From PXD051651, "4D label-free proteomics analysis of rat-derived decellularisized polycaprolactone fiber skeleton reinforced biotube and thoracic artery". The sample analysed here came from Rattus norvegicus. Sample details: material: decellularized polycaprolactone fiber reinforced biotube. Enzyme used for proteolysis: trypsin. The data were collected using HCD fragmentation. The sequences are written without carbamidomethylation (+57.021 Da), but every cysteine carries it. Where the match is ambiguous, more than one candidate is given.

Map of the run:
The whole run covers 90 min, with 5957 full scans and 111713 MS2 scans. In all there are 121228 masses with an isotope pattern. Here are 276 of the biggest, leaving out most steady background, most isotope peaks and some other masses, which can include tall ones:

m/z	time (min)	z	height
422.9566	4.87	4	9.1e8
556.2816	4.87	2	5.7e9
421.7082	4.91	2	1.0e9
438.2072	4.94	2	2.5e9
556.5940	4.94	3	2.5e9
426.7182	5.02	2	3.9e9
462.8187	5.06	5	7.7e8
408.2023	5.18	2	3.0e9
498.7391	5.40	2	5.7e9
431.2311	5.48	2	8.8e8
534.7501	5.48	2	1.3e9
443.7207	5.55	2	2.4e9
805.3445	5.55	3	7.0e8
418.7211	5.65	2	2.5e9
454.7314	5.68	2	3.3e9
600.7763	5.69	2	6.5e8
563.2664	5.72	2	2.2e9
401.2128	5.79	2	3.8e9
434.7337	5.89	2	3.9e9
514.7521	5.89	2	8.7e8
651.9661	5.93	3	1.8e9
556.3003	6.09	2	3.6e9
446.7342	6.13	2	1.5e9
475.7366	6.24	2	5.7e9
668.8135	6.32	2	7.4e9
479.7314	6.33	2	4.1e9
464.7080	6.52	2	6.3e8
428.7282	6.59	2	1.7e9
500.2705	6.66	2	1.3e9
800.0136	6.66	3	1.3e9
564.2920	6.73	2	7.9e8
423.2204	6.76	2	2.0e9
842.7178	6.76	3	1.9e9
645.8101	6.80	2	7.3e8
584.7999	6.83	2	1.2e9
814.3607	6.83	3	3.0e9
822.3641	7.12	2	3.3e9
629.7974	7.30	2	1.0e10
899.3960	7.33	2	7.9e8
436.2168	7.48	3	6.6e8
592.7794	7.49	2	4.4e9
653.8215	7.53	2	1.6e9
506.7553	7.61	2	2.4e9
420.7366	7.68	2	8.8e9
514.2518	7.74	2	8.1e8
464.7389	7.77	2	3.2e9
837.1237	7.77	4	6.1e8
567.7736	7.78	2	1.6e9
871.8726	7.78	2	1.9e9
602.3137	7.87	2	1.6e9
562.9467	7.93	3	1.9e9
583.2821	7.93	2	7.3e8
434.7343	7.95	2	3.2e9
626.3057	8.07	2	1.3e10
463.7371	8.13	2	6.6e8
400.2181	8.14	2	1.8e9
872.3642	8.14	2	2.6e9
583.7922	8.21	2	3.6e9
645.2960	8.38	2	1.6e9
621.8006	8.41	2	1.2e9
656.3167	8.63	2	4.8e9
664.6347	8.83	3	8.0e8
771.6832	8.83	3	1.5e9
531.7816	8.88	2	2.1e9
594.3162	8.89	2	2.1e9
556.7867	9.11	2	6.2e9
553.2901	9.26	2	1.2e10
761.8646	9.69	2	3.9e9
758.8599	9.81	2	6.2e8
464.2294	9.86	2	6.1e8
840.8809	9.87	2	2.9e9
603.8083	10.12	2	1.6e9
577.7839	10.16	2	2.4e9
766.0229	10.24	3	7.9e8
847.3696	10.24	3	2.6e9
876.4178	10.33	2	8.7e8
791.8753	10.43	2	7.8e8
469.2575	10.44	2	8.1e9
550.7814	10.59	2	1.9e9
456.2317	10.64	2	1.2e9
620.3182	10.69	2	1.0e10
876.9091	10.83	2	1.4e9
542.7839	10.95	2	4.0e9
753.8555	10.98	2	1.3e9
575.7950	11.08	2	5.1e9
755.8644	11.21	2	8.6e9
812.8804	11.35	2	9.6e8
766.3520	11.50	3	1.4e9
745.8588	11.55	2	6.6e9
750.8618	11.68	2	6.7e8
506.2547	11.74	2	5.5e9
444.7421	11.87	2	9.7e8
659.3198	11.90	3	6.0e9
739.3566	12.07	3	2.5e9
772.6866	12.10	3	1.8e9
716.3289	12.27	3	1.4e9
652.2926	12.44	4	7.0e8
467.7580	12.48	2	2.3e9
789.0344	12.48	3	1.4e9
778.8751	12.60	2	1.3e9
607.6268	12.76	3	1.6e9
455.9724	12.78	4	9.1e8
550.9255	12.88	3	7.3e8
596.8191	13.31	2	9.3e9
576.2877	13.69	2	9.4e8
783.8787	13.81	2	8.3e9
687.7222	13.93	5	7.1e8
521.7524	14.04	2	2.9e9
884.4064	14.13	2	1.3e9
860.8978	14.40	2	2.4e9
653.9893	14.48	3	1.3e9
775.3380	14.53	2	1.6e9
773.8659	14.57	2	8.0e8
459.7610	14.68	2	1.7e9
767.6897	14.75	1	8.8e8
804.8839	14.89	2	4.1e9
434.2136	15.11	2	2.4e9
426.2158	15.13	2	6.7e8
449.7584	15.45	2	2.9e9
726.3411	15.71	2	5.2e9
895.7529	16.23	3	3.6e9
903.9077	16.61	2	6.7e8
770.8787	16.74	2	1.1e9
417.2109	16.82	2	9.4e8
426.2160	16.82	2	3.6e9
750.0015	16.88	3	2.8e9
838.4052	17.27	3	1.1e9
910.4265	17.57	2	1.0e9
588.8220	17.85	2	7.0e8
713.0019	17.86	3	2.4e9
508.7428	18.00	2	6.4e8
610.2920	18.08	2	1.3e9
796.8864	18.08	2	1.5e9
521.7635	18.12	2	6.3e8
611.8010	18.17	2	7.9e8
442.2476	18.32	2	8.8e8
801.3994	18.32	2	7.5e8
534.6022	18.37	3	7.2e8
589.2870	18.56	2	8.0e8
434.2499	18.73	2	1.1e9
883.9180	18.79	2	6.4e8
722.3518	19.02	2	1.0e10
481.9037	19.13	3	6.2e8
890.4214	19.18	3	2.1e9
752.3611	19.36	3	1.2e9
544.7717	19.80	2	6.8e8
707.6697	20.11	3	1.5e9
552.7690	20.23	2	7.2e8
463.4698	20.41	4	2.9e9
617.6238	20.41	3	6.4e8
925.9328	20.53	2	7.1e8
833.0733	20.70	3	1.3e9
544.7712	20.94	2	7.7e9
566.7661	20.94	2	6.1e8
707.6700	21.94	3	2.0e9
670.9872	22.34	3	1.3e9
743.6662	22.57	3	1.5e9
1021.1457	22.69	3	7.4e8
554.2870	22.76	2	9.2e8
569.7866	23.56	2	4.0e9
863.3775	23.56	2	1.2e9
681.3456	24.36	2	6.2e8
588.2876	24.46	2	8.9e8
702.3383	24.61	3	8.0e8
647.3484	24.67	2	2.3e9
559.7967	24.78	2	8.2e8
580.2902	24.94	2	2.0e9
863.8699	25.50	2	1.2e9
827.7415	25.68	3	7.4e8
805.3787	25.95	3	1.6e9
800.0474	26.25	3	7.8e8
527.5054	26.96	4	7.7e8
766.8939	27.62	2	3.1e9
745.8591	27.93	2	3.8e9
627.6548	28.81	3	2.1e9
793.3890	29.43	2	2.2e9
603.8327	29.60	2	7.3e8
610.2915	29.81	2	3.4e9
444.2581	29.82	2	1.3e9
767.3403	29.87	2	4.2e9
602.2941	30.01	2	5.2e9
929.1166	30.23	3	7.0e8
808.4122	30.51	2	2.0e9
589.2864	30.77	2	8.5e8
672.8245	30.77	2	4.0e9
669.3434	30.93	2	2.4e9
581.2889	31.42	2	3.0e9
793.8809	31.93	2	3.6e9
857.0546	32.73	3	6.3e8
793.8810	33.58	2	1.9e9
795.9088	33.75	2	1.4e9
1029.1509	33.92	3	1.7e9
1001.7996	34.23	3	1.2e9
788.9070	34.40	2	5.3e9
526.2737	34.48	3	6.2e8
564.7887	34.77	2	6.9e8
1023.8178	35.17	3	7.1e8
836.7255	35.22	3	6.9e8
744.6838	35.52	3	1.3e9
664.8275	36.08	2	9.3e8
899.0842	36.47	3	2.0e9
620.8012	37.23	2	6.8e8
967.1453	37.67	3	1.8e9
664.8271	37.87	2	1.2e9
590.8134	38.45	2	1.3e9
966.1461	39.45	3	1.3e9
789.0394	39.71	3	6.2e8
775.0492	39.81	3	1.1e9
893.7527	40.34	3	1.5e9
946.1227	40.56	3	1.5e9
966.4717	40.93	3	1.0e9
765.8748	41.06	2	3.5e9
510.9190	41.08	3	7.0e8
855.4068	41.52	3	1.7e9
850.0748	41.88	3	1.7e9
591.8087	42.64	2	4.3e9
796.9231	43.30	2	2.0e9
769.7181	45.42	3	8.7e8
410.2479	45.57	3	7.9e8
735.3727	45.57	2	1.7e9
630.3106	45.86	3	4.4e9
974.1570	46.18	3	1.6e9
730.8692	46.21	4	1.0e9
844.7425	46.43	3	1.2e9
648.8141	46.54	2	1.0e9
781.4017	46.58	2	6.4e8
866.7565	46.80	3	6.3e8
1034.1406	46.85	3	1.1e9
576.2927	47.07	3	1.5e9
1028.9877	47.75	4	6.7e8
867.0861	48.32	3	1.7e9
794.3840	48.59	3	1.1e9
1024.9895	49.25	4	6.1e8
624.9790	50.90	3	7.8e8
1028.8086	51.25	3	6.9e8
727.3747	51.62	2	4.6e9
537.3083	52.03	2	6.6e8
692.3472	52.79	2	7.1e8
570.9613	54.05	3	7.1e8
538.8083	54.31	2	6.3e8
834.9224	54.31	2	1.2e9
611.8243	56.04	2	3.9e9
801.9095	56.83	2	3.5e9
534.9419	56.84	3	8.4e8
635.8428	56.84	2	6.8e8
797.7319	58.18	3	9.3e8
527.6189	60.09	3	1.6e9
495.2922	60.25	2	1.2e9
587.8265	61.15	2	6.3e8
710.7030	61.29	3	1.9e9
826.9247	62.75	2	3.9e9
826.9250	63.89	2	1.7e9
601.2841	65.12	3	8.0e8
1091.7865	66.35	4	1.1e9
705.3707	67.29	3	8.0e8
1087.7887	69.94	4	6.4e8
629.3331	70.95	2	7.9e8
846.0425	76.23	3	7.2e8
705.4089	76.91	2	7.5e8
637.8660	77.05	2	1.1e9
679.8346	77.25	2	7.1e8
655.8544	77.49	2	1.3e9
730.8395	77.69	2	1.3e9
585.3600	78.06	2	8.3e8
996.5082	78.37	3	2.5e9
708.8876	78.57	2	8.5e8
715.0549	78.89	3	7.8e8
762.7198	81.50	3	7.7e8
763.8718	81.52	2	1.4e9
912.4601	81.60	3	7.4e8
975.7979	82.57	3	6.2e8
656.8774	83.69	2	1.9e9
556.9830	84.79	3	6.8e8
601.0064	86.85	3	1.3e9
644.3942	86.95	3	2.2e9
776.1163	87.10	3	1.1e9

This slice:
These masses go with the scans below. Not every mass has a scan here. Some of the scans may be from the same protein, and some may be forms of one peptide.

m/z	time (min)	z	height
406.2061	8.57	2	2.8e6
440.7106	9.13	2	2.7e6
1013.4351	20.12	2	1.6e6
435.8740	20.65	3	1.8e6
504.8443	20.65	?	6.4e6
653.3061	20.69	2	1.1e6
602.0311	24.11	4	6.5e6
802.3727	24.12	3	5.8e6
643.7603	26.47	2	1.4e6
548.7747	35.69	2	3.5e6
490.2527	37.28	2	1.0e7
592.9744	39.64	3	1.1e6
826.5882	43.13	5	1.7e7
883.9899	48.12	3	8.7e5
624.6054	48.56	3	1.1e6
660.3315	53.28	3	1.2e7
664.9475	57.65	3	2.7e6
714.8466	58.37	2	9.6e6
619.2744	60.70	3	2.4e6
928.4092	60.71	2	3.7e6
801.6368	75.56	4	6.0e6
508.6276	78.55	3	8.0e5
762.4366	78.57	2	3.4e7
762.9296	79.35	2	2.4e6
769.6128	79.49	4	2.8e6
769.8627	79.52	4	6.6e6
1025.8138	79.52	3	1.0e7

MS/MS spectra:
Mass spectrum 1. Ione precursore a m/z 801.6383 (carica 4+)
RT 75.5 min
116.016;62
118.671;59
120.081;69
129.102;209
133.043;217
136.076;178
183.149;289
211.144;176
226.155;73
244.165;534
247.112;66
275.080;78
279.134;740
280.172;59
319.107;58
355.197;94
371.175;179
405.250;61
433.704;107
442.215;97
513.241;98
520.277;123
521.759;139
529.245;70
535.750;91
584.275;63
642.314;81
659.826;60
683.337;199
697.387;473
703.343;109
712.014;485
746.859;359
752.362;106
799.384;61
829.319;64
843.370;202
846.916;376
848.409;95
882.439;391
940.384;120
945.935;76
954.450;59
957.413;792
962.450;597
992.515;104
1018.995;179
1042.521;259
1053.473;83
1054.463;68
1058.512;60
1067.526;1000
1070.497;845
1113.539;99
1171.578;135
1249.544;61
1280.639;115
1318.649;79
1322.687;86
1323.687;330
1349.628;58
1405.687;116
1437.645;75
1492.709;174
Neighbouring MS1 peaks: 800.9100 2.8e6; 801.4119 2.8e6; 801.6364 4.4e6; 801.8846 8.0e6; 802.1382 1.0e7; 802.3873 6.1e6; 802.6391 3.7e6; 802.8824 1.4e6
Sequence: KLYDYCNIPLCASLSSFECGKPQVEPK (very high)
Ion assignments: 120.081 [immonium F]; 129.102 [y1-H2O]; 133.043 [immonium C(cam)]; 136.076 [immonium Y]; 183.149 [int IP-CO]; 211.144 [int IP]; 226.155 [y2-H2O]; 244.165 [y2]; 275.080 [int CN]; 319.107 [int CAS]; 355.197 [y3-H2O]; 371.175 [int PLC]; 405.250 [b3]; 442.215 [int PLCA]; 520.277 [b4]; 529.245 [int PLCAS]; 535.750 [b8²⁺]; 584.275 [b9²⁺]; 659.826 [y11²⁺]; 683.337 [b5]; 697.387 [y6]; 703.343 [y12²⁺]; 712.014 [y19³⁺]; 746.859 [y13²⁺]; 843.370 [b6]; 846.916 [y15²⁺]; 882.439 [y16²⁺]; 940.384 [b7-NH3]; 957.413 [b7]; 962.450 [y17²⁺]; 1018.995 [y18²⁺]; 1053.473 [b8-NH3]; 1058.512 [y19-H2O²⁺]; 1067.526 [y19²⁺]; 1070.497 [b8]; 1171.578 [y10]; 1280.639 [b10]; 1318.649 [y11]; 1405.687 [y12]; 1492.709 [y13]

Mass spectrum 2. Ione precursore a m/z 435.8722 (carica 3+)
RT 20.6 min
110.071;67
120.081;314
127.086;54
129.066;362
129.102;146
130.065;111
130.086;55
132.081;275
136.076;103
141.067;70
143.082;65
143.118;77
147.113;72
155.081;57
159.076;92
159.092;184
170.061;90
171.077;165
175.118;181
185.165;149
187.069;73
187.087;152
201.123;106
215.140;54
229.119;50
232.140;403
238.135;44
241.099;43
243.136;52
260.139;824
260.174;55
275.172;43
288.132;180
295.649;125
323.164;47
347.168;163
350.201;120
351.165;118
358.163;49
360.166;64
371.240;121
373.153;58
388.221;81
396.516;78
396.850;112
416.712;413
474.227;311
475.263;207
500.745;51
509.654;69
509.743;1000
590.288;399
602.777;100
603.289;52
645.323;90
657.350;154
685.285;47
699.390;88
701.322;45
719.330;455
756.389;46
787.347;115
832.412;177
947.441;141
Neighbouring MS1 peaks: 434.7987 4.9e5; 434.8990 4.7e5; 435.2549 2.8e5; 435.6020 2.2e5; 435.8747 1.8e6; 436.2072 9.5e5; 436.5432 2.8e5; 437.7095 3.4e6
Sequence: TWADLEDKDGR (very high)
Ion assignments: 159.076 [int AD-CO]; 159.092 [immonium W]; 175.118 [y1]; 187.069 [int AD]; 201.123 [int DL-CO]; 229.119 [int DL]; 232.140 [y2]; 238.135 [y4²⁺]; 260.139 [a2]; 288.132 [b2]; 295.649 [y5²⁺]; 347.168 [y3]; 351.165 [y6-H2O²⁺]; 358.163 [int DLE]; 360.166 [y6²⁺]; 373.153 [int WAD]; 416.712 [y7²⁺]; 474.227 [y8²⁺]; 475.263 [y4]; 500.745 [y9-H2O²⁺]; 509.743 [y9²⁺]; 590.288 [y5]; 602.777 [y10²⁺]; 701.322 [y6-H2O]; 719.330 [y6]; 832.412 [y7]; 947.441 [y8]

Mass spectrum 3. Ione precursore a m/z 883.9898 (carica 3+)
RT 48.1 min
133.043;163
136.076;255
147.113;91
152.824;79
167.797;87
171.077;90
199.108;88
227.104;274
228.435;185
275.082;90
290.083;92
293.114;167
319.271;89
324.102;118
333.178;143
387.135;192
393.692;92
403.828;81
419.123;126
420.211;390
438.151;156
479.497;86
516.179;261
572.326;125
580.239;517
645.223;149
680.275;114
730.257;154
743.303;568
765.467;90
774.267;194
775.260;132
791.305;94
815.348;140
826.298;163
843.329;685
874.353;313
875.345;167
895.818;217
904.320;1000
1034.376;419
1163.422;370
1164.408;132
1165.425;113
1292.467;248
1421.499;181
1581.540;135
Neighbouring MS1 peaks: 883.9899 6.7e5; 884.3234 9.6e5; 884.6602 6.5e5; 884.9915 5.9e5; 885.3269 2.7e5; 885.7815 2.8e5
Sequence: YEYCNIPECEEECMYCSGEK (very high)
Ion assignments: 133.043 [immonium C(cam)]; 136.076 [immonium Y]; 147.113 [y1]; 199.108 [int PE-CO]; 227.104 [int PE]; 275.082 [int CN]; 290.083 [int EC]; 293.114 [b2]; 324.102 [int YC]; 333.178 [y3]; 387.135 [int PEC]; 419.123 [int ECE]; 420.211 [y4]; 516.179 [int PECE]; 580.239 [y5]; 645.223 [int PECEE]; 730.257 [b5]; 743.303 [y6]; 774.267 [int PECEEE]; 815.348 [a6]; 843.329 [b6]; 874.353 [y7]; 895.818 [y14-NH3²⁺]; 904.320 [y14²⁺]; 1034.376 [y8]; 1163.422 [y9]; 1292.467 [y10]; 1421.499 [y11]; 1581.540 [y12]

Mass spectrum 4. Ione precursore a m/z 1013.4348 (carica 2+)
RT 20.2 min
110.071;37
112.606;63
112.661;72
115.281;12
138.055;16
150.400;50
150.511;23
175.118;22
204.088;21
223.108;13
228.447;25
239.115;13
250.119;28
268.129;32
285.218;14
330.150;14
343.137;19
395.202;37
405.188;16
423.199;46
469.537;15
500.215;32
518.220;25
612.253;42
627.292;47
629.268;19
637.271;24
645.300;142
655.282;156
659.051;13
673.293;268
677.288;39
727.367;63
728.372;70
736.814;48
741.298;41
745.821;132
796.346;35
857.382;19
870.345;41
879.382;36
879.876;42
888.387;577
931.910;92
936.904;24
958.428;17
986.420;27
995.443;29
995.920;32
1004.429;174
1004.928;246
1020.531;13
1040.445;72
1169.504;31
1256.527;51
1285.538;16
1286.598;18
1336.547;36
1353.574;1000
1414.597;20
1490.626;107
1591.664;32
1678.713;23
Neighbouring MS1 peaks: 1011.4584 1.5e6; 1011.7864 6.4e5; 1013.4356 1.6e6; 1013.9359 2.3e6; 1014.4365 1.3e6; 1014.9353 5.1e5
Sequence: YSPSTHPSEGLEENYCR (very high)
Ion assignments: 110.071 [immonium H]; 175.118 [y1]; 223.108 [a2]; 239.115 [int TH]; 330.150 [b3-H2O]; 423.199 [int PSTH]; 518.220 [b5-H2O]; 612.253 [y4]; 645.300 [a6]; 655.282 [b6-H2O]; 673.293 [b6]; 677.288 [y11²⁺]; 736.814 [y12-H2O²⁺]; 741.298 [y5]; 745.821 [y12²⁺]; 796.346 [y13²⁺]; 857.382 [b8]; 870.345 [y6]; 879.382 [y15-H2O²⁺]; 879.876 [y15-NH3²⁺]; 888.387 [y15²⁺]; 931.910 [y16²⁺]; 958.428 [a9]; 986.420 [b9]; 1004.429 [precursor-H2O²⁺]; 1004.928 [precursor-NH3²⁺]; 1040.445 [y8]; 1169.504 [y9]; 1256.527 [y10]; 1336.547 [y11-NH3]; 1353.574 [y11]; 1414.597 [b13]; 1490.626 [y12]; 1591.664 [y13]; 1678.713 [y14]

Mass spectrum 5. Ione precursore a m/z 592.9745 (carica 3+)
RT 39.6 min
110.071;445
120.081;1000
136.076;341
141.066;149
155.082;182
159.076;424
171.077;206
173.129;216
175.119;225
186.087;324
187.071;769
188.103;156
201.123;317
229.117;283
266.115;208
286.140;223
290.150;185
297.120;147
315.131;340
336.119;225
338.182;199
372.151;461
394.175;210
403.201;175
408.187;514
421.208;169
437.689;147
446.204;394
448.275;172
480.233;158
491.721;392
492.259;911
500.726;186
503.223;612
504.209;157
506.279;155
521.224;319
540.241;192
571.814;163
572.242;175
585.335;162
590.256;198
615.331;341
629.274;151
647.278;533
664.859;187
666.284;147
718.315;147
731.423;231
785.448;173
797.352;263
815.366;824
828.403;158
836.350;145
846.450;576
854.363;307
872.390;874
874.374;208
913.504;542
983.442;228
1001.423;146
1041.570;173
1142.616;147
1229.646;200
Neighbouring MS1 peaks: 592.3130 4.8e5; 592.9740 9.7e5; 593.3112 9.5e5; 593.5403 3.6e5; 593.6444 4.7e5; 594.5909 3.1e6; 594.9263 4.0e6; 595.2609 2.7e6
Sequence: LDGYVSTQGASLHSLTK (very high)
Ion assignments: 110.071 [immonium H]; 136.076 [immonium Y]; 201.123 [a2]; 229.117 [b2]; 286.140 [b3]; 336.119 [int DGY]; 338.182 [int SLH]; 448.275 [y4]; 571.814 [y11²⁺]; 585.335 [y5]; 615.331 [y12²⁺]; 664.859 [y13²⁺]; 785.448 [y7]; 913.504 [y9]; 1041.570 [y10]; 1142.616 [y11]; 1229.646 [y12]

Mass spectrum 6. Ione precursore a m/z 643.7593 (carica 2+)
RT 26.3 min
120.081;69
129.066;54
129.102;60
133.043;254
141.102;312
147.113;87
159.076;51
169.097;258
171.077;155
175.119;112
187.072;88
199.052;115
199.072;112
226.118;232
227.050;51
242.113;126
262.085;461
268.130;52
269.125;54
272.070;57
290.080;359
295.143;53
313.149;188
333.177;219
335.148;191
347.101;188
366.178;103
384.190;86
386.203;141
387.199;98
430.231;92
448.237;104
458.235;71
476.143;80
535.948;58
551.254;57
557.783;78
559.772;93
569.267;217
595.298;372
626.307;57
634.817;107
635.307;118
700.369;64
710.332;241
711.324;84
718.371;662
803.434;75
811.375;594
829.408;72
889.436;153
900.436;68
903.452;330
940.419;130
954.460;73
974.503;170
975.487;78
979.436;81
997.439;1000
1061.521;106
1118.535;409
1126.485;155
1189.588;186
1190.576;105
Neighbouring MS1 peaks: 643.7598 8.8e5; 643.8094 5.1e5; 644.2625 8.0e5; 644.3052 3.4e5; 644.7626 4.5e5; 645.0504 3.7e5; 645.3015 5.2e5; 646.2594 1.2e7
Sequence: CEGETDFICR (very high)
Ion assignments: 120.081 [immonium F]; 133.043 [a1]; 159.076 [int EG-CO]; 175.119 [y1]; 187.072 [int EG]; 262.085 [a2]; 272.070 [b2-H2O]; 290.080 [b2]; 335.148 [y2]; 347.101 [b3]; 448.237 [y3]; 476.143 [b4]; 595.298 [y4]; 710.332 [y5]; 811.375 [y6]; 940.419 [y7]; 979.436 [y8-H2O]; 997.439 [y8]; 1126.485 [y9]

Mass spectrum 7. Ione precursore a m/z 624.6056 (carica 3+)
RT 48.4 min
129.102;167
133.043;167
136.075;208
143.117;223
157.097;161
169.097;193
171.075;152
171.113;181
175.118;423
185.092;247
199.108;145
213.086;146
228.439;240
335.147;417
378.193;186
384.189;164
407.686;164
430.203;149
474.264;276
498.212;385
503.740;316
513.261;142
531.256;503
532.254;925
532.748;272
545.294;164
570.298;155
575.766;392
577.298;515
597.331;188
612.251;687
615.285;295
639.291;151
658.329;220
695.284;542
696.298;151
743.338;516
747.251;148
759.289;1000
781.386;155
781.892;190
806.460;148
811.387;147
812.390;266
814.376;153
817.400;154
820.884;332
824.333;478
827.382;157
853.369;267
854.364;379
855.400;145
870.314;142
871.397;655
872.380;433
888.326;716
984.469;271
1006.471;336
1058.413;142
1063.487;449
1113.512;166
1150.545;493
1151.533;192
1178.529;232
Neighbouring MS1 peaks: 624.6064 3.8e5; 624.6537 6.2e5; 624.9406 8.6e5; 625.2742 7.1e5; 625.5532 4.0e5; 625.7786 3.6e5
Sequence: TPANFPDAGLEM(ox)NYCR (very high)
Ion assignments: 133.043 [immonium C(cam)]; 136.075 [immonium Y]; 171.113 [a2]; 175.118 [y1]; 199.108 [b2]; 335.147 [y2]; 384.189 [b4]; 498.212 [y3]; 531.256 [b5]; 612.251 [y4]; 743.338 [b7]; 759.289 [y5]; 814.376 [b8]; 824.333 [y6-CH4SO]; 853.369 [b9-H2O]; 854.364 [b9-NH3]; 870.314 [y6-H2O]; 871.397 [b9]; 888.326 [y6]; 984.469 [b10]; 1113.512 [b11]

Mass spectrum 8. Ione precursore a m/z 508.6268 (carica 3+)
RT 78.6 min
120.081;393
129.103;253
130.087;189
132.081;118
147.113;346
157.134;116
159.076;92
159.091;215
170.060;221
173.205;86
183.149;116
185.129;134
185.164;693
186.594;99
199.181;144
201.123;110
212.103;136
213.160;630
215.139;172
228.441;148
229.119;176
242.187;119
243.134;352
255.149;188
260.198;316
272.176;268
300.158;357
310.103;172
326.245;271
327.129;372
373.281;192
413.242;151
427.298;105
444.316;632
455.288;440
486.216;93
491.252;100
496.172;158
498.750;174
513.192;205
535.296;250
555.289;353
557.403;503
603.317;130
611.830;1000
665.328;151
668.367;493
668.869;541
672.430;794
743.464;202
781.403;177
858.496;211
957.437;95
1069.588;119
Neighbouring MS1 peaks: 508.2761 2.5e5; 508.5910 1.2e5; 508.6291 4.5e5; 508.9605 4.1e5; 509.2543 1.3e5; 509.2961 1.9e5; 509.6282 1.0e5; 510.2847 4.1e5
Sequence: LVLEPNDADIALLK (very high)
Ion assignments: 129.103 [y1-H2O]; 130.087 [y1-NH3]; 147.113 [y1]; 157.134 [int IA-CO]; 185.129 [int IA]; 185.164 [a2]; 201.123 [int DI-CO]; 212.103 [int PN]; 213.160 [b2]; 215.139 [int LE-CO]; 229.119 [int DI]; 242.187 [y2-H2O]; 243.134 [int LE]; 260.198 [y2]; 300.158 [int ADI]; 326.245 [b3]; 327.129 [int PND]; 373.281 [y3]; 413.242 [int DIAL]; 427.298 [y4-NH3]; 444.316 [y4]; 455.288 [b4]; 513.192 [int PNDAD]; 535.296 [y10²⁺]; 557.403 [y5]; 672.430 [y6]; 743.464 [y7]; 781.403 [b7]; 858.496 [y8]; 1069.588 [y10]

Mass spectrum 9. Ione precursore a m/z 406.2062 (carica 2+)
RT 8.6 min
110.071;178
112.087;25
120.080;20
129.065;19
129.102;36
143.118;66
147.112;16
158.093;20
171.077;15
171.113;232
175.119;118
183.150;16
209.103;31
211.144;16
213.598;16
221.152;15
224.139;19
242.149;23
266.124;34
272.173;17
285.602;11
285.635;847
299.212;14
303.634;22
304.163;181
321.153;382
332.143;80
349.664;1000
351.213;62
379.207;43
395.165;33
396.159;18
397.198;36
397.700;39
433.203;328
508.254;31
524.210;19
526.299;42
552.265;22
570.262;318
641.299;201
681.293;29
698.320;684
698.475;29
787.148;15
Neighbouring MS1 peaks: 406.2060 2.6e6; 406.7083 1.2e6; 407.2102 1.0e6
Sequence: LGAHEER (very high)
Ion assignments: 110.071 [immonium H]; 112.087 [immonium R-NH3]; 129.065 [int GA]; 143.118 [a2]; 158.093 [y1-NH3]; 171.113 [b2]; 175.119 [y1]; 209.103 [int AH]; 224.139 [b3-H2O]; 242.149 [b3]; 266.124 [int GAH]; 285.635 [y4²⁺]; 304.163 [y2]; 321.153 [y5²⁺]; 349.664 [y6²⁺]; 351.213 [a4]; 379.207 [b4]; 395.165 [int GAHE]; 397.198 [precursor-H2O²⁺]; 433.203 [y3]; 508.254 [b5]; 570.262 [y4]; 641.299 [y5]; 681.293 [y6-NH3]; 698.320 [y6]

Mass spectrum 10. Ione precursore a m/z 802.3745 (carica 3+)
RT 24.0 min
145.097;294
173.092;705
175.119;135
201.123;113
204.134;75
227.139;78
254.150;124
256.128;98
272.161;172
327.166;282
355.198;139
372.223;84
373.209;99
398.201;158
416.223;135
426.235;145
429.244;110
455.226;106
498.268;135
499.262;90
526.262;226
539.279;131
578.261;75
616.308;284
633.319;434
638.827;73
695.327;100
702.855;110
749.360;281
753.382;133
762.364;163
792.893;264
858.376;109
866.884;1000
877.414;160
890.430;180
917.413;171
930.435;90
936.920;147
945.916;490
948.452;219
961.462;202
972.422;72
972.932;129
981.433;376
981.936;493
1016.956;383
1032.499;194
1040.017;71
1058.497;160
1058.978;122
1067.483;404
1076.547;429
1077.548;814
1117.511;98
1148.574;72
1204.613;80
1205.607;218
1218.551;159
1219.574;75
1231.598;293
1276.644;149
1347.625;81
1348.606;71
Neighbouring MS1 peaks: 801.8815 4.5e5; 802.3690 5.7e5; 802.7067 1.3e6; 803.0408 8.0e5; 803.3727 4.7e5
Sequence: TAVTAAGTPCQEWAAQEPHSHR (very high)
Ion assignments: 145.097 [a2]; 173.092 [b2]; 175.119 [y1]; 201.123 [int VT]; 254.150 [b3-H2O]; 256.128 [int GTP]; 272.161 [b3]; 327.166 [int AGTP]; 355.198 [b4-H2O]; 373.209 [b4]; 426.235 [b5-H2O]; 633.319 [y5]; 762.364 [y6]; 858.376 [y14-NH3²⁺]; 866.884 [y14²⁺]; 890.430 [y7]; 917.413 [y15²⁺]; 930.435 [b10]; 936.920 [y16-H2O²⁺]; 945.916 [y16²⁺]; 961.462 [y8]; 972.422 [y17-H2O²⁺]; 972.932 [y17-NH3²⁺]; 981.433 [y17²⁺]; 981.936 [y17²⁺ M+1]; 1016.956 [y18²⁺]; 1032.499 [y9]; 1058.497 [b11]; 1058.978 [y19-NH3²⁺]; 1067.483 [y19²⁺]; 1347.625 [y11]

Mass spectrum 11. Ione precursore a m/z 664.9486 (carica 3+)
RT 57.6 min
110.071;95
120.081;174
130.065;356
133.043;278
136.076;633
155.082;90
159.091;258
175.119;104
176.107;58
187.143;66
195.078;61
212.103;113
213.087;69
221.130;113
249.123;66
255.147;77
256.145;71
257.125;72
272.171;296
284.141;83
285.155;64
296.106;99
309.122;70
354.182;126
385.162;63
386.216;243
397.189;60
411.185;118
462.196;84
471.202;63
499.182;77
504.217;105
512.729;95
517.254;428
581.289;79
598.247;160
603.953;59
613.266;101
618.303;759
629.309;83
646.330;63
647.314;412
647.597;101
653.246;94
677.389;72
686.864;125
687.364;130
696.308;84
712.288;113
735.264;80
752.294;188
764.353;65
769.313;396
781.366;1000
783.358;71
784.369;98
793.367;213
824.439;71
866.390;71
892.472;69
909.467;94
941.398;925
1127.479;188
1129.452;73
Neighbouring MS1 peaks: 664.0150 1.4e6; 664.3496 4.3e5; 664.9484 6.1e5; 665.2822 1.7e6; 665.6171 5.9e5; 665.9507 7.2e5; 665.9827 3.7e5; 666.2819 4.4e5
Sequence: NPDGDVNGPWCYTMNPR (very high)
Ion assignments: 133.043 [immonium C(cam)]; 136.076 [immonium Y]; 155.082 [int GP]; 159.091 [immonium W]; 175.119 [y1]; 195.078 [b2-NH3]; 212.103 [b2]; 213.087 [int PD]; 255.147 [y2-NH3]; 256.145 [int PW-CO]; 272.171 [y2]; 284.141 [int PW]; 309.122 [b3-H2O]; 386.216 [y3]; 462.196 [y7-H2O²⁺]; 471.202 [y7²⁺]; 499.182 [b5]; 517.254 [y4]; 598.247 [b6]; 618.303 [y5]; 712.288 [b7]; 752.294 [b8-NH3]; 769.313 [b8]; 781.366 [y6]; 941.398 [y7]; 1127.479 [y8]

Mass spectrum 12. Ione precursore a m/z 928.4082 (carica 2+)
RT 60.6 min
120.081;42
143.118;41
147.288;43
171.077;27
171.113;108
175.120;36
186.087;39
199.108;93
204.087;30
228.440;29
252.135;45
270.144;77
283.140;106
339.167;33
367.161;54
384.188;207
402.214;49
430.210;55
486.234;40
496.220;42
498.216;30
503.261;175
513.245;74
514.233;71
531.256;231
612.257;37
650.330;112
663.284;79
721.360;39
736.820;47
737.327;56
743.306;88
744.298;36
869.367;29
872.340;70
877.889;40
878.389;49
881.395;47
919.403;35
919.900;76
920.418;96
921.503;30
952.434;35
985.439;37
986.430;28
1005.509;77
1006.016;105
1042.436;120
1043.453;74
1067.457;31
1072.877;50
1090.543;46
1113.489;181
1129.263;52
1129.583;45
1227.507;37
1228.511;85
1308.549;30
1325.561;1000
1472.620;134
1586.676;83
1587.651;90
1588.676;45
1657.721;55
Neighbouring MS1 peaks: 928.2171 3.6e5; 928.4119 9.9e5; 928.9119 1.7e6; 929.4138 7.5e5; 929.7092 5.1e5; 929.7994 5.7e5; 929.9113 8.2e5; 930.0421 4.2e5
Relative to scan 7, the neutral mass is about 15.99 Da lighter. The peaks in common include that scan's b2, b4, b5, y1, y3 and y4. Shifted by that mass: scan 7's y5 to 743.306, y6 to 872.340.
Sequence: TPANFPDAGLEMNYCR (very high)
Ion assignments: 120.081 [immonium F]; 171.113 [a2]; 175.120 [y1]; 186.087 [int AN]; 199.108 [b2]; 252.135 [b3-H2O]; 270.144 [b3]; 283.140 [int PAN]; 367.161 [b4-NH3]; 384.188 [b4]; 430.210 [int PANF]; 498.216 [y3]; 503.261 [a5]; 513.245 [b5-H2O]; 514.233 [b5-NH3]; 531.256 [b5]; 612.257 [y4]; 663.284 [y11²⁺]; 736.820 [y12²⁺]; 737.327 [y12²⁺ M+1]; 743.306 [y5]; 869.367 [y15-NH3²⁺]; 872.340 [y6]; 877.889 [y15²⁺]; 878.389 [y15²⁺ M+1]; 919.403 [precursor-H2O²⁺]; 919.900 [precursor-NH3²⁺]; 985.439 [y7]; 1042.436 [y8]; 1113.489 [y9]; 1228.511 [y10]; 1308.549 [y11-NH3]; 1325.561 [y11]; 1472.620 [y12]; 1586.676 [y13]; 1657.721 [y14]

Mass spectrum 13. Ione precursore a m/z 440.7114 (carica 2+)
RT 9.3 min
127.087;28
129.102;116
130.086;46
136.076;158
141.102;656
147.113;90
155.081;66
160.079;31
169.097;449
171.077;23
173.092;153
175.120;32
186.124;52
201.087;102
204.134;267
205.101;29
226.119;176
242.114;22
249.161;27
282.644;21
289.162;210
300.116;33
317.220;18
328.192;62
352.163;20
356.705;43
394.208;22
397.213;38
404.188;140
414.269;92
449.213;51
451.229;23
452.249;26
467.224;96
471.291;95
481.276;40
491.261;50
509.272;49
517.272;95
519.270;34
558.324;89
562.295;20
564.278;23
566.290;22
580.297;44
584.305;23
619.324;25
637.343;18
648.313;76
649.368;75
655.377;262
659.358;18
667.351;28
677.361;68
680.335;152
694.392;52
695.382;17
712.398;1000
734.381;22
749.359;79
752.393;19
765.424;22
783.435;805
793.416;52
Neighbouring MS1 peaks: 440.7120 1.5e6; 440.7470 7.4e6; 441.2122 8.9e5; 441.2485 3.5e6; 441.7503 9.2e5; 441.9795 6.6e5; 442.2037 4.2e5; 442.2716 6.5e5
Sequence: AEYLN(deam)NR (moderate)
Ion assignments: 136.076 [immonium Y]; 173.092 [a2]; 175.120 [y1]; 201.087 [b2]; 289.162 [y2]; 404.188 [y3]; 517.272 [y4]; 680.335 [y5]

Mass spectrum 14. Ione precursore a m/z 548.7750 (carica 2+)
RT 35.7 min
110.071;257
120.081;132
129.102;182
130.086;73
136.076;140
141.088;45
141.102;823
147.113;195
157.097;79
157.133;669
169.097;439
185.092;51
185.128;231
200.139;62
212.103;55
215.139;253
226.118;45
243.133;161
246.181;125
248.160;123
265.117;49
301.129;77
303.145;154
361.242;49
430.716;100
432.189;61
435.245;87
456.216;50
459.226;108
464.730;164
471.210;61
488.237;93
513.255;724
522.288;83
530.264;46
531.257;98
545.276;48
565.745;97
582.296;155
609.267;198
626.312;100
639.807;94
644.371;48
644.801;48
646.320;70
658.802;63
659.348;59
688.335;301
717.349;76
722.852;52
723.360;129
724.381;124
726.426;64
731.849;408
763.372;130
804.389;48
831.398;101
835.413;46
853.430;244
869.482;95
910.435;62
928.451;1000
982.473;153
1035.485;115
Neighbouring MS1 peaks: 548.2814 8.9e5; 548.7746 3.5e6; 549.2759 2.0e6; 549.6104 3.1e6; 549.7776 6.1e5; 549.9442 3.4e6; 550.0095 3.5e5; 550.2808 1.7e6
Sequence: APPNATLEHF (very high)
Ion assignments: 110.071 [immonium H]; 120.081 [immonium F]; 141.102 [a2]; 169.097 [b2]; 212.103 [int PN]; 215.139 [int TL]; 243.133 [int LE]; 303.145 [y2]; 432.189 [y3]; 456.216 [y8-NH3²⁺]; 464.730 [y8²⁺]; 513.255 [y9²⁺]; 545.276 [y4]; 626.312 [int PNATLE]; 646.320 [y5]; 717.349 [y6]; 831.398 [y7]; 910.435 [y8-H2O]; 928.451 [y8]

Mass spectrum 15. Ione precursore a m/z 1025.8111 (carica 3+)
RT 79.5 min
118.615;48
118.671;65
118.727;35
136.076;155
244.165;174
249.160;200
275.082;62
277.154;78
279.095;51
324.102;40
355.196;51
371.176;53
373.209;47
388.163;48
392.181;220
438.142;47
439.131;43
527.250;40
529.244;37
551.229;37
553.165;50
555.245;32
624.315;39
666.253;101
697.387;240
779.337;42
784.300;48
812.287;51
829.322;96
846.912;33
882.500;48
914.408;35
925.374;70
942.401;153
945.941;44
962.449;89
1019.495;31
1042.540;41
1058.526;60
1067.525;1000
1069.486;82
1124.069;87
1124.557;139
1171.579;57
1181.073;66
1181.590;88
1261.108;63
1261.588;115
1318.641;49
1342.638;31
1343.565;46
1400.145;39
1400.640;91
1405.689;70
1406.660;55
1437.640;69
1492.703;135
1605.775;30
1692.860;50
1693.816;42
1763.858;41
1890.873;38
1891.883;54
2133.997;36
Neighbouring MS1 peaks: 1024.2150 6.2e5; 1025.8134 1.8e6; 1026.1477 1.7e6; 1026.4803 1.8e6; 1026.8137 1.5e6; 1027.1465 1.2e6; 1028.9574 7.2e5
Compared with scan 1, the neutral mass is about 128.11 Da lighter. The peaks in common include that scan's y6, y10, y11, y12, y13, y15²⁺, y17²⁺ and y19²⁺. Moved by the same mass: that scan's b8 to 942.401 (b7 here).
Sequence: LYDYCNIPLCASLSSFECGKPQVEPK (very high)
Ion assignments: 136.076 [immonium Y]; 244.165 [y2]; 249.160 [a2]; 275.082 [int CN]; 277.154 [b2]; 279.095 [int YD]; 324.102 [int YC]; 355.196 [y3-H2O]; 371.176 [int PLC]; 373.209 [y3]; 388.163 [int CNI]; 392.181 [b3]; 438.142 [int YCN]; 439.131 [int DYC]; 527.250 [a4]; 529.244 [int PLCAS]; 551.229 [int YCNI]; 555.245 [b4]; 697.387 [y6]; 812.287 [b6-NH3]; 829.322 [b6]; 846.912 [y15²⁺]; 882.500 [y8]; 914.408 [a7]; 925.374 [b7-NH3]; 942.401 [b7]; 962.449 [y17²⁺]; 1042.540 [y9]; 1058.526 [y19-H2O²⁺]; 1067.525 [y19²⁺]; 1124.069 [y20²⁺]; 1171.579 [y10]; 1181.073 [y21²⁺]; 1261.108 [y22²⁺]; 1318.641 [y11]; 1342.638 [y23²⁺]; 1400.145 [y24²⁺]; 1400.640 [y24²⁺ M+1]; 1405.689 [y12]; 1492.703 [y13]; 1605.775 [y14]; 1692.860 [y15]; 1763.858 [y16]; 2133.997 [y19]

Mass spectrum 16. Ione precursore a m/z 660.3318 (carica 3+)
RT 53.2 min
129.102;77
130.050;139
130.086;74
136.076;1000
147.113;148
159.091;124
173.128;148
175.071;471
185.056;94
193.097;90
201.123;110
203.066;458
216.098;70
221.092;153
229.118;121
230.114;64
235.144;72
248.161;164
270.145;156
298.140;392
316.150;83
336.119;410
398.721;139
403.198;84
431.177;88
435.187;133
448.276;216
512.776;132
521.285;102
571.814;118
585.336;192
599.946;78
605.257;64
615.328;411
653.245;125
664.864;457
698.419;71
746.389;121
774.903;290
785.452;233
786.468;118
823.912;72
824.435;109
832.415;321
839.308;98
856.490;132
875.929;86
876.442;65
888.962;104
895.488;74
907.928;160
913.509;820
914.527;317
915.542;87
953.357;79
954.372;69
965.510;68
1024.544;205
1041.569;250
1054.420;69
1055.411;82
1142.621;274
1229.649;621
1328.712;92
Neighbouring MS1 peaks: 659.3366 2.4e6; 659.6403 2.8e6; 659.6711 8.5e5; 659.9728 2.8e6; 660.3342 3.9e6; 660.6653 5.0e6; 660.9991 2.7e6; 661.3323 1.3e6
Relative to scan 5, the neutral mass is about 202.07 Da heavier. Recurring here: scan 5's y7, y9, y10, y11, y11²⁺, y12, y12²⁺ and y13²⁺.
Sequence: DSLDGYVSTQGASLHSLTK (very high)
Ion assignments: 129.102 [y1-H2O]; 130.086 [y1-NH3]; 136.076 [immonium Y]; 147.113 [y1]; 173.128 [int SL-CO]; 175.071 [a2]; 185.056 [b2-H2O]; 193.097 [int GY-CO]; 201.123 [int SL]; 203.066 [b2]; 216.098 [int GAS]; 221.092 [int GY]; 229.118 [int LD]; 230.114 [int TQ]; 248.161 [y2]; 298.140 [b3-H2O]; 316.150 [b3]; 336.119 [int DGY]; 431.177 [b4]; 435.187 [int DGYV]; 448.276 [y4]; 512.776 [y10-NH3²⁺]; 521.285 [y10²⁺]; 571.814 [y11²⁺]; 585.336 [y5]; 615.328 [y12²⁺]; 664.864 [y13²⁺]; 698.419 [y6]; 746.389 [y14²⁺]; 774.903 [y15²⁺]; 785.452 [y7]; 823.912 [y16-NH3²⁺]; 832.415 [y16²⁺]; 856.490 [y8]; 888.962 [y17²⁺]; 907.928 [b18-H2O²⁺]; 913.509 [y9]; 1024.544 [y10-NH3]; 1041.569 [y10]; 1142.621 [y11]; 1229.649 [y12]; 1328.712 [y13]

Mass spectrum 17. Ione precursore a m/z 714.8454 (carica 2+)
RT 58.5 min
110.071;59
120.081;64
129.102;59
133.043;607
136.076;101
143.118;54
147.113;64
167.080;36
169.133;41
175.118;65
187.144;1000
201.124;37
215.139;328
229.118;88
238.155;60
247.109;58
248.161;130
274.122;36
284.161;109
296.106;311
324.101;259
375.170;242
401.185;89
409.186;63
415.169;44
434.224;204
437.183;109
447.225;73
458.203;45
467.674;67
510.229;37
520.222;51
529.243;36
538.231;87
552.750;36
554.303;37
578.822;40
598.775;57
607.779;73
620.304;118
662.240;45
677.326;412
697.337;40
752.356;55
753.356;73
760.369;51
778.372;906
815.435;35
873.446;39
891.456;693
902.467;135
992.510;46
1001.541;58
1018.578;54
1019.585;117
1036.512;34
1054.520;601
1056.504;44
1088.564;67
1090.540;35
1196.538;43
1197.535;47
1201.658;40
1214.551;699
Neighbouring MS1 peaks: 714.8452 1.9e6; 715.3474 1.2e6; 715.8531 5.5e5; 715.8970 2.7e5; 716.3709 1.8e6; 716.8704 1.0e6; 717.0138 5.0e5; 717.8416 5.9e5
Sequence: TLCYITGWGETK (very high)
Ion assignments: 129.102 [y1-H2O]; 133.043 [immonium C(cam)]; 136.076 [immonium Y]; 147.113 [y1]; 187.144 [a2]; 215.139 [b2]; 248.161 [y2]; 274.122 [int LC]; 296.106 [int CY-CO]; 324.101 [int CY]; 375.170 [b3]; 434.224 [y4]; 437.183 [int LCY]; 520.222 [b4-H2O]; 538.231 [b4]; 598.775 [y10-H2O²⁺]; 607.779 [y10²⁺]; 620.304 [y5]; 677.326 [y6]; 760.369 [y7-H2O]; 778.372 [y7]; 873.446 [y8-H2O]; 891.456 [y8]; 1036.512 [y9-H2O]; 1054.520 [y9]; 1196.538 [y10-H2O]; 1197.535 [y10-H2O M+1]; 1214.551 [y10]
Looks chimeric with: VELSVSGQNLLDR, charge 2, m/z 715.39; its peaks: 175.118 [y1]; 229.118 [b2]; 815.435 [y7]; 902.467 [y8]; 1001.541 [y9]; 1088.564 [y10]; 1201.658 [y11]

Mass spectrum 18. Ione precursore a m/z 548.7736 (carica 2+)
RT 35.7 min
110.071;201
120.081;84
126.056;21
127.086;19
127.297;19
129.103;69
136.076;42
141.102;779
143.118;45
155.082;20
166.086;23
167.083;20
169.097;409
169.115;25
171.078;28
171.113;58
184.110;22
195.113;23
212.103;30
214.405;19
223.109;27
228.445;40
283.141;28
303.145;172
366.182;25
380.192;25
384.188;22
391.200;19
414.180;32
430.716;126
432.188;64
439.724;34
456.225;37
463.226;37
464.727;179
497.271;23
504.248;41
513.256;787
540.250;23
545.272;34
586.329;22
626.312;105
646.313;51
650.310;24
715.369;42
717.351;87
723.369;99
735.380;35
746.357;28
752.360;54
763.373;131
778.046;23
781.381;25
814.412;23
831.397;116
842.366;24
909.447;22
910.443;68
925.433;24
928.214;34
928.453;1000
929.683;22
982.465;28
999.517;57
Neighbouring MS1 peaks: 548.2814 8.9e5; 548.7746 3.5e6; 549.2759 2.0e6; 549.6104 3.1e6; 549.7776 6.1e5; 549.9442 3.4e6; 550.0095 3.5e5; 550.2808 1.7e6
The same precursor as scan 14 and at about the same time. Recurring here: that scan's y3, y4, y5, y6, y7, y8, y8²⁺ and y9²⁺.
Sequence: APPNATLEHF (very high)
Ion assignments: 110.071 [immonium H]; 120.081 [immonium F]; 141.102 [a2]; 166.086 [y1]; 169.097 [b2]; 184.110 [int PN-CO]; 195.113 [int PP]; 212.103 [int PN]; 283.141 [int PNA]; 303.145 [y2]; 380.192 [b4]; 384.188 [int PNAT]; 414.180 [y3-H2O]; 432.188 [y3]; 464.727 [y8²⁺]; 497.271 [int PNATL]; 504.248 [y9-H2O²⁺]; 513.256 [y9²⁺]; 545.272 [y4]; 626.312 [int PNATLE]; 646.313 [y5]; 717.351 [y6]; 831.397 [y7]; 910.443 [y8-H2O]; 928.453 [y8]

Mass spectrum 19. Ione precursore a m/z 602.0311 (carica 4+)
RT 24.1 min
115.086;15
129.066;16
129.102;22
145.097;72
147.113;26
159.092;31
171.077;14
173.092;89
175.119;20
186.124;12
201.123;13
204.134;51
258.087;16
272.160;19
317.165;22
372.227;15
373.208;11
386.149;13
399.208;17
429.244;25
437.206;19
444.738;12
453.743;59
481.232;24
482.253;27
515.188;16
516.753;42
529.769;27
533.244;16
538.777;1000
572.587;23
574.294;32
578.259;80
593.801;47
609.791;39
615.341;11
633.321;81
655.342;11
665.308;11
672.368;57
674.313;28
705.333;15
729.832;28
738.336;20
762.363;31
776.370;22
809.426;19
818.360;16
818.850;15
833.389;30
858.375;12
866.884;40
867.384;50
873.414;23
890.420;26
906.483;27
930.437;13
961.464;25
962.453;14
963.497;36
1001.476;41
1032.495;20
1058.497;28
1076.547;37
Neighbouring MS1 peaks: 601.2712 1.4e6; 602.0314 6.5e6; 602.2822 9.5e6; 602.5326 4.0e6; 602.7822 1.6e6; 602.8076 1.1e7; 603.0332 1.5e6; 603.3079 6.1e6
The same neutral mass as scan 10, in a different charge state and at about the same time. Recurring here: that scan's b11, y1, y5, y6, y7, y8, y9 and y14²⁺.
Sequence: TAVTAAGTPCQEWAAQEPHSHR (very high)
Ion assignments: 145.097 [a2]; 159.092 [immonium W]; 173.092 [b2]; 175.119 [y1]; 272.160 [b3]; 317.165 [y5²⁺]; 373.208 [b4]; 386.149 [int PCQ]; 399.208 [y3]; 437.206 [y7-NH3²⁺]; 481.232 [y8²⁺]; 515.188 [int PCQE]; 516.753 [y9²⁺]; 578.259 [y14³⁺]; 609.791 [y10²⁺]; 633.321 [y5]; 655.342 [b8-H2O]; 665.308 [y11-H2O²⁺]; 674.313 [y11²⁺]; 729.832 [y12-NH3²⁺]; 738.336 [y12²⁺]; 762.363 [y6]; 818.360 [y13²⁺]; 858.375 [y14-NH3²⁺]; 866.884 [y14²⁺]; 867.384 [y14²⁺ M+1]; 890.420 [y7]; 930.437 [b10]; 961.464 [y8]; 1032.495 [y9]; 1058.497 [b11]

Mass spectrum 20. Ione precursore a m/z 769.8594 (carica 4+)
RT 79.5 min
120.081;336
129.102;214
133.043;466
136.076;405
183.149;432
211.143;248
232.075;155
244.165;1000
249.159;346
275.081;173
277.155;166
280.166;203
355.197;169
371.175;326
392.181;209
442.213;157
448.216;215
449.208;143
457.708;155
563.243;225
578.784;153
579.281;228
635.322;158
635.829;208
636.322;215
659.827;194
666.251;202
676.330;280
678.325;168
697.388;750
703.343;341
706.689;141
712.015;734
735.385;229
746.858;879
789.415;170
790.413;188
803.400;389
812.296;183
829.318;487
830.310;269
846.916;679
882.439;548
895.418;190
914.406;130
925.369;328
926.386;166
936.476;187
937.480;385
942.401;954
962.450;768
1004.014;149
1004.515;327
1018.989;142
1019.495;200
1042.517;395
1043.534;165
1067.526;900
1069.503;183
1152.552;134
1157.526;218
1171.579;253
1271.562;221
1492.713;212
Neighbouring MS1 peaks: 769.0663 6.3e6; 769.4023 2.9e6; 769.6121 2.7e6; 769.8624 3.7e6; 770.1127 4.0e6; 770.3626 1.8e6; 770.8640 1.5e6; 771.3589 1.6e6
Sequence: LYDYCNIPLCASLSSFECGKPQVEPK selected as M+1 (very high)
Ion assignments: 120.081 [immonium F]; 129.102 [y1-H2O]; 133.043 [immonium C(cam)]; 136.076 [immonium Y]; 183.149 [int IP-CO]; 211.143 [int IP]; 232.075 [int CA]; 244.165 [y2]; 249.159 [a2]; 275.081 [int CN]; 277.155 [b2]; 355.197 [y3-H2O]; 371.175 [int PLC]; 392.181 [b3]; 442.213 [int PLCA]; 659.827 [y11²⁺]; 697.388 [y6]; 703.343 [y12²⁺]; 712.015 [y19³⁺]; 746.858 [y13²⁺]; 803.400 [y14²⁺]; 812.296 [b6-NH3]; 829.318 [b6]; 846.916 [y15²⁺]; 882.439 [y16²⁺]; 895.418 [y23³⁺]; 914.406 [a7]; 925.369 [b7-NH3]; 942.401 [b7]; 962.450 [y17²⁺]; 1018.989 [y18²⁺]; 1019.495 [y18²⁺ M+1]; 1067.526 [y19²⁺]; 1171.579 [y10]; 1492.713 [y13]

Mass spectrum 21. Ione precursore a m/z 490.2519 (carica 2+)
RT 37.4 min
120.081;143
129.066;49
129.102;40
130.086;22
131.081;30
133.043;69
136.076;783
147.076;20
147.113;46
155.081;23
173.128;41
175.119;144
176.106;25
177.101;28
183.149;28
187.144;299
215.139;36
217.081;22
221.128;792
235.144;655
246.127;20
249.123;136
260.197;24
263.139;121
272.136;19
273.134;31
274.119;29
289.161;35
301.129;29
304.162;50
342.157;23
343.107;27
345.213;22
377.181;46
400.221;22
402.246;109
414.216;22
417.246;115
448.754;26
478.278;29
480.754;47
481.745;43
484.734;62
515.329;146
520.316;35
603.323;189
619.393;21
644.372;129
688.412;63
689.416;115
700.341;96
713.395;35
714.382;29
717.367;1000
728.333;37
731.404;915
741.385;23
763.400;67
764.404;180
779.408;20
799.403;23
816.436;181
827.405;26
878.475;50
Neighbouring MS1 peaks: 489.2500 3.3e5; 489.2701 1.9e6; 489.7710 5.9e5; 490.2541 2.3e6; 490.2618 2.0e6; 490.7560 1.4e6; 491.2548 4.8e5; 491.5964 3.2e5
Sequence: YVNWIER (very high)
Ion assignments: 136.076 [immonium Y]; 175.119 [y1]; 235.144 [a2]; 263.139 [b2]; 273.134 [int NW-CO]; 301.129 [int NW]; 304.162 [y2]; 377.181 [b3]; 400.221 [y3-NH3]; 414.216 [int NWI]; 417.246 [y3]; 603.323 [y4]; 700.341 [y5-NH3]; 717.367 [y5]; 799.403 [y6-NH3]; 816.436 [y6]
Looks chimeric with: TFSEILNR, charge 2, m/z 490.27; its peaks: 249.123 [b2]; 289.161 [y2]; 402.246 [y3]; 515.329 [y4]; 644.372 [y5]; 731.404 [y6]; 878.475 [y7]

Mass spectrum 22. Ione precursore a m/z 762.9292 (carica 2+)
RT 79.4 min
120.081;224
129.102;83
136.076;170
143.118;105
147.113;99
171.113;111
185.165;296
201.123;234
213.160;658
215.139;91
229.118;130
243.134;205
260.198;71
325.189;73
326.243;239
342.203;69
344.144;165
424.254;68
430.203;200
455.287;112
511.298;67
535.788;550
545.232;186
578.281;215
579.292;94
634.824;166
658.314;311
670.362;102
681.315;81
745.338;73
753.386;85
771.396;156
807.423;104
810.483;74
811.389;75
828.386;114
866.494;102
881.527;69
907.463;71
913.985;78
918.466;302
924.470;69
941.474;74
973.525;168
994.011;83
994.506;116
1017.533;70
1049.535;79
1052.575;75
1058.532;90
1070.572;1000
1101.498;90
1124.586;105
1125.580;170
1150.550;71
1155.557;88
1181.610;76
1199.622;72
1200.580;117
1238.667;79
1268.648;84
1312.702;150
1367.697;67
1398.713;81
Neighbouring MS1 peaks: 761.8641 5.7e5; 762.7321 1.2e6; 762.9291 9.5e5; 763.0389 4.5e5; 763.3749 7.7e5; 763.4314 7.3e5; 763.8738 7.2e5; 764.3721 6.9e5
Relative to scan 8, the neutral mass is about 0.99 Da heavier. The peaks in common include scan 8's b2, b3, b4, y1 and y2. Moved by the same mass, divided by the ion's charge: scan 8's y10 to 1070.572, y10²⁺ to 535.788.
Sequence: LVLEPN(deam)DADIALLK (moderate)
Ion assignments: 129.102 [y1-H2O]; 147.113 [y1]; 185.165 [a2]; 213.160 [b2]; 260.198 [y2]; 326.243 [b3]; 342.203 [int VLE]; 455.287 [b4]; 535.788 [y10²⁺]; 973.525 [y9]; 1052.575 [y10-H2O]; 1070.572 [y10]; 1181.610 [y11-H2O]; 1199.622 [y11]; 1312.702 [y12]

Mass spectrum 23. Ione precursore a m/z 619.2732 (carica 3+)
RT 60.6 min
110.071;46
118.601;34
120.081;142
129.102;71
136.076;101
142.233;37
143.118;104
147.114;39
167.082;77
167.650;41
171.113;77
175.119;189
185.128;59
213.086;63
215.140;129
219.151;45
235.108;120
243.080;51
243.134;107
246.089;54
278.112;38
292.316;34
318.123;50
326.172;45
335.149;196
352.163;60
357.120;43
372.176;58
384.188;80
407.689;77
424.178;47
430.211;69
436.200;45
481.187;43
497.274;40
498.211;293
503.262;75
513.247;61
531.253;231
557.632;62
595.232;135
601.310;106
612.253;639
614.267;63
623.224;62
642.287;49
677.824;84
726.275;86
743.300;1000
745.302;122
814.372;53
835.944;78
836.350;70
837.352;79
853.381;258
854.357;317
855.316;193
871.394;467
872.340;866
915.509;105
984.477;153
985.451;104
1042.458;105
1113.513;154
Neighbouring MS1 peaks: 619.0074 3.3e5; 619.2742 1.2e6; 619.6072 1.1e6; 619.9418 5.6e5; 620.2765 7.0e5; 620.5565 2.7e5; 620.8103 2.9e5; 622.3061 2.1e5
Same neutral mass as scan 12, at another charge and at about the same time. Recurring here: scan 12's b4, b5, y1, y3, y4, y5, y6 and y8.
Sequence: TPANFPDAGLEMNYCR (very high)
Ion assignments: 120.081 [immonium F]; 136.076 [immonium Y]; 171.113 [a2]; 175.119 [y1]; 213.086 [int PD]; 215.140 [int LE-CO]; 243.134 [int LE]; 246.089 [int MN]; 278.112 [int NY]; 318.123 [y2-NH3]; 335.149 [y2]; 384.188 [b4]; 430.211 [int PANF]; 481.187 [y3-NH3]; 498.211 [y3]; 503.262 [a5]; 513.247 [b5-H2O]; 531.253 [b5]; 595.232 [y4-NH3]; 612.253 [y4]; 642.287 [int PANFPD]; 726.275 [y5-NH3]; 743.300 [y5]; 814.372 [b8]; 853.381 [b9-H2O]; 854.357 [b9-NH3]; 855.316 [y6-NH3]; 871.394 [b9]; 872.340 [y6]; 984.477 [b10]; 1042.458 [y8]; 1113.513 [b11]

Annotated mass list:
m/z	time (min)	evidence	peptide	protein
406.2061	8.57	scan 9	LGAHEER	Plg
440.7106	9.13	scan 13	AEYLN(deam)NR (uncertain)	Plg, if the peptide is right
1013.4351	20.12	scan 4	YSPSTHPSEGLEENYCR	Plg
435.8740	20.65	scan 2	TWADLEDKDGR	Cers2
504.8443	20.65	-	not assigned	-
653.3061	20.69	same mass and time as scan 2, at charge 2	TWADLEDKDGR	Cers2
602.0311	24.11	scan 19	TAVTAAGTPCQEWAAQEPHSHR	Plg
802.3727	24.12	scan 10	TAVTAAGTPCQEWAAQEPHSHR	Plg
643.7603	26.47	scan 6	CEGETDFICR	Plg
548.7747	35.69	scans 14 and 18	APPNATLEHF	Cers2
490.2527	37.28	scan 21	YVNWIER	Plg
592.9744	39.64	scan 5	LDGYVSTQGASLHSLTK	Plg
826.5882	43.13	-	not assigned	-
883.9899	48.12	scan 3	YEYCNIPECEEECMYCSGEK	Plg
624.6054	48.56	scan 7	TPANFPDAGLEM(ox)NYCR	Plg
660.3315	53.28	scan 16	DSLDGYVSTQGASLHSLTK	Plg
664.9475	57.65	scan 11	NPDGDVNGPWCYTMNPR	Plg
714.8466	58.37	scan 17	TLCYITGWGETK	Plg
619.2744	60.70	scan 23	TPANFPDAGLEMNYCR	Plg
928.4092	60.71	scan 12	TPANFPDAGLEMNYCR	Plg
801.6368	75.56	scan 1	KLYDYCNIPLCASLSSFECGKPQVEPK	Plg
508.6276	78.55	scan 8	LVLEPNDADIALLK	Plg
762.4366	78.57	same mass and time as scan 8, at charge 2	LVLEPNDADIALLK	Plg
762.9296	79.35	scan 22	LVLEPN(deam)DADIALLK (uncertain)	Plg, if the peptide is right
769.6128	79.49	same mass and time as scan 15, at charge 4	LYDYCNIPLCASLSSFECGKPQVEPK	Plg
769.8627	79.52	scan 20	LYDYCNIPLCASLSSFECGKPQVEPK selected as M+1	Plg
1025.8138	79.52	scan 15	LYDYCNIPLCASLSSFECGKPQVEPK	Plg

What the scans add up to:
- Scans 1, 3, 4, 5, 6, 7, 8, 9, 10, 11, 12, 15, 16, 17, 19, 20, 21 and 23: 14 peptides of Plasminogen (Plg, Q01177). These scans cover residues 20-38, 53-62, 137-153, 173-192, 411-426, 493-514, 533-576, 639-645, 659-672, 699-710 and 801-807 of its 812 residues. Scans 13 and 22 may belong here too.
- Scans 2, 14 and 18: 2 peptides of Ceramide synthase 2 (Cers2, G3V8V4). These scans cover residues 21-31 and 78-87 of its 380 residues.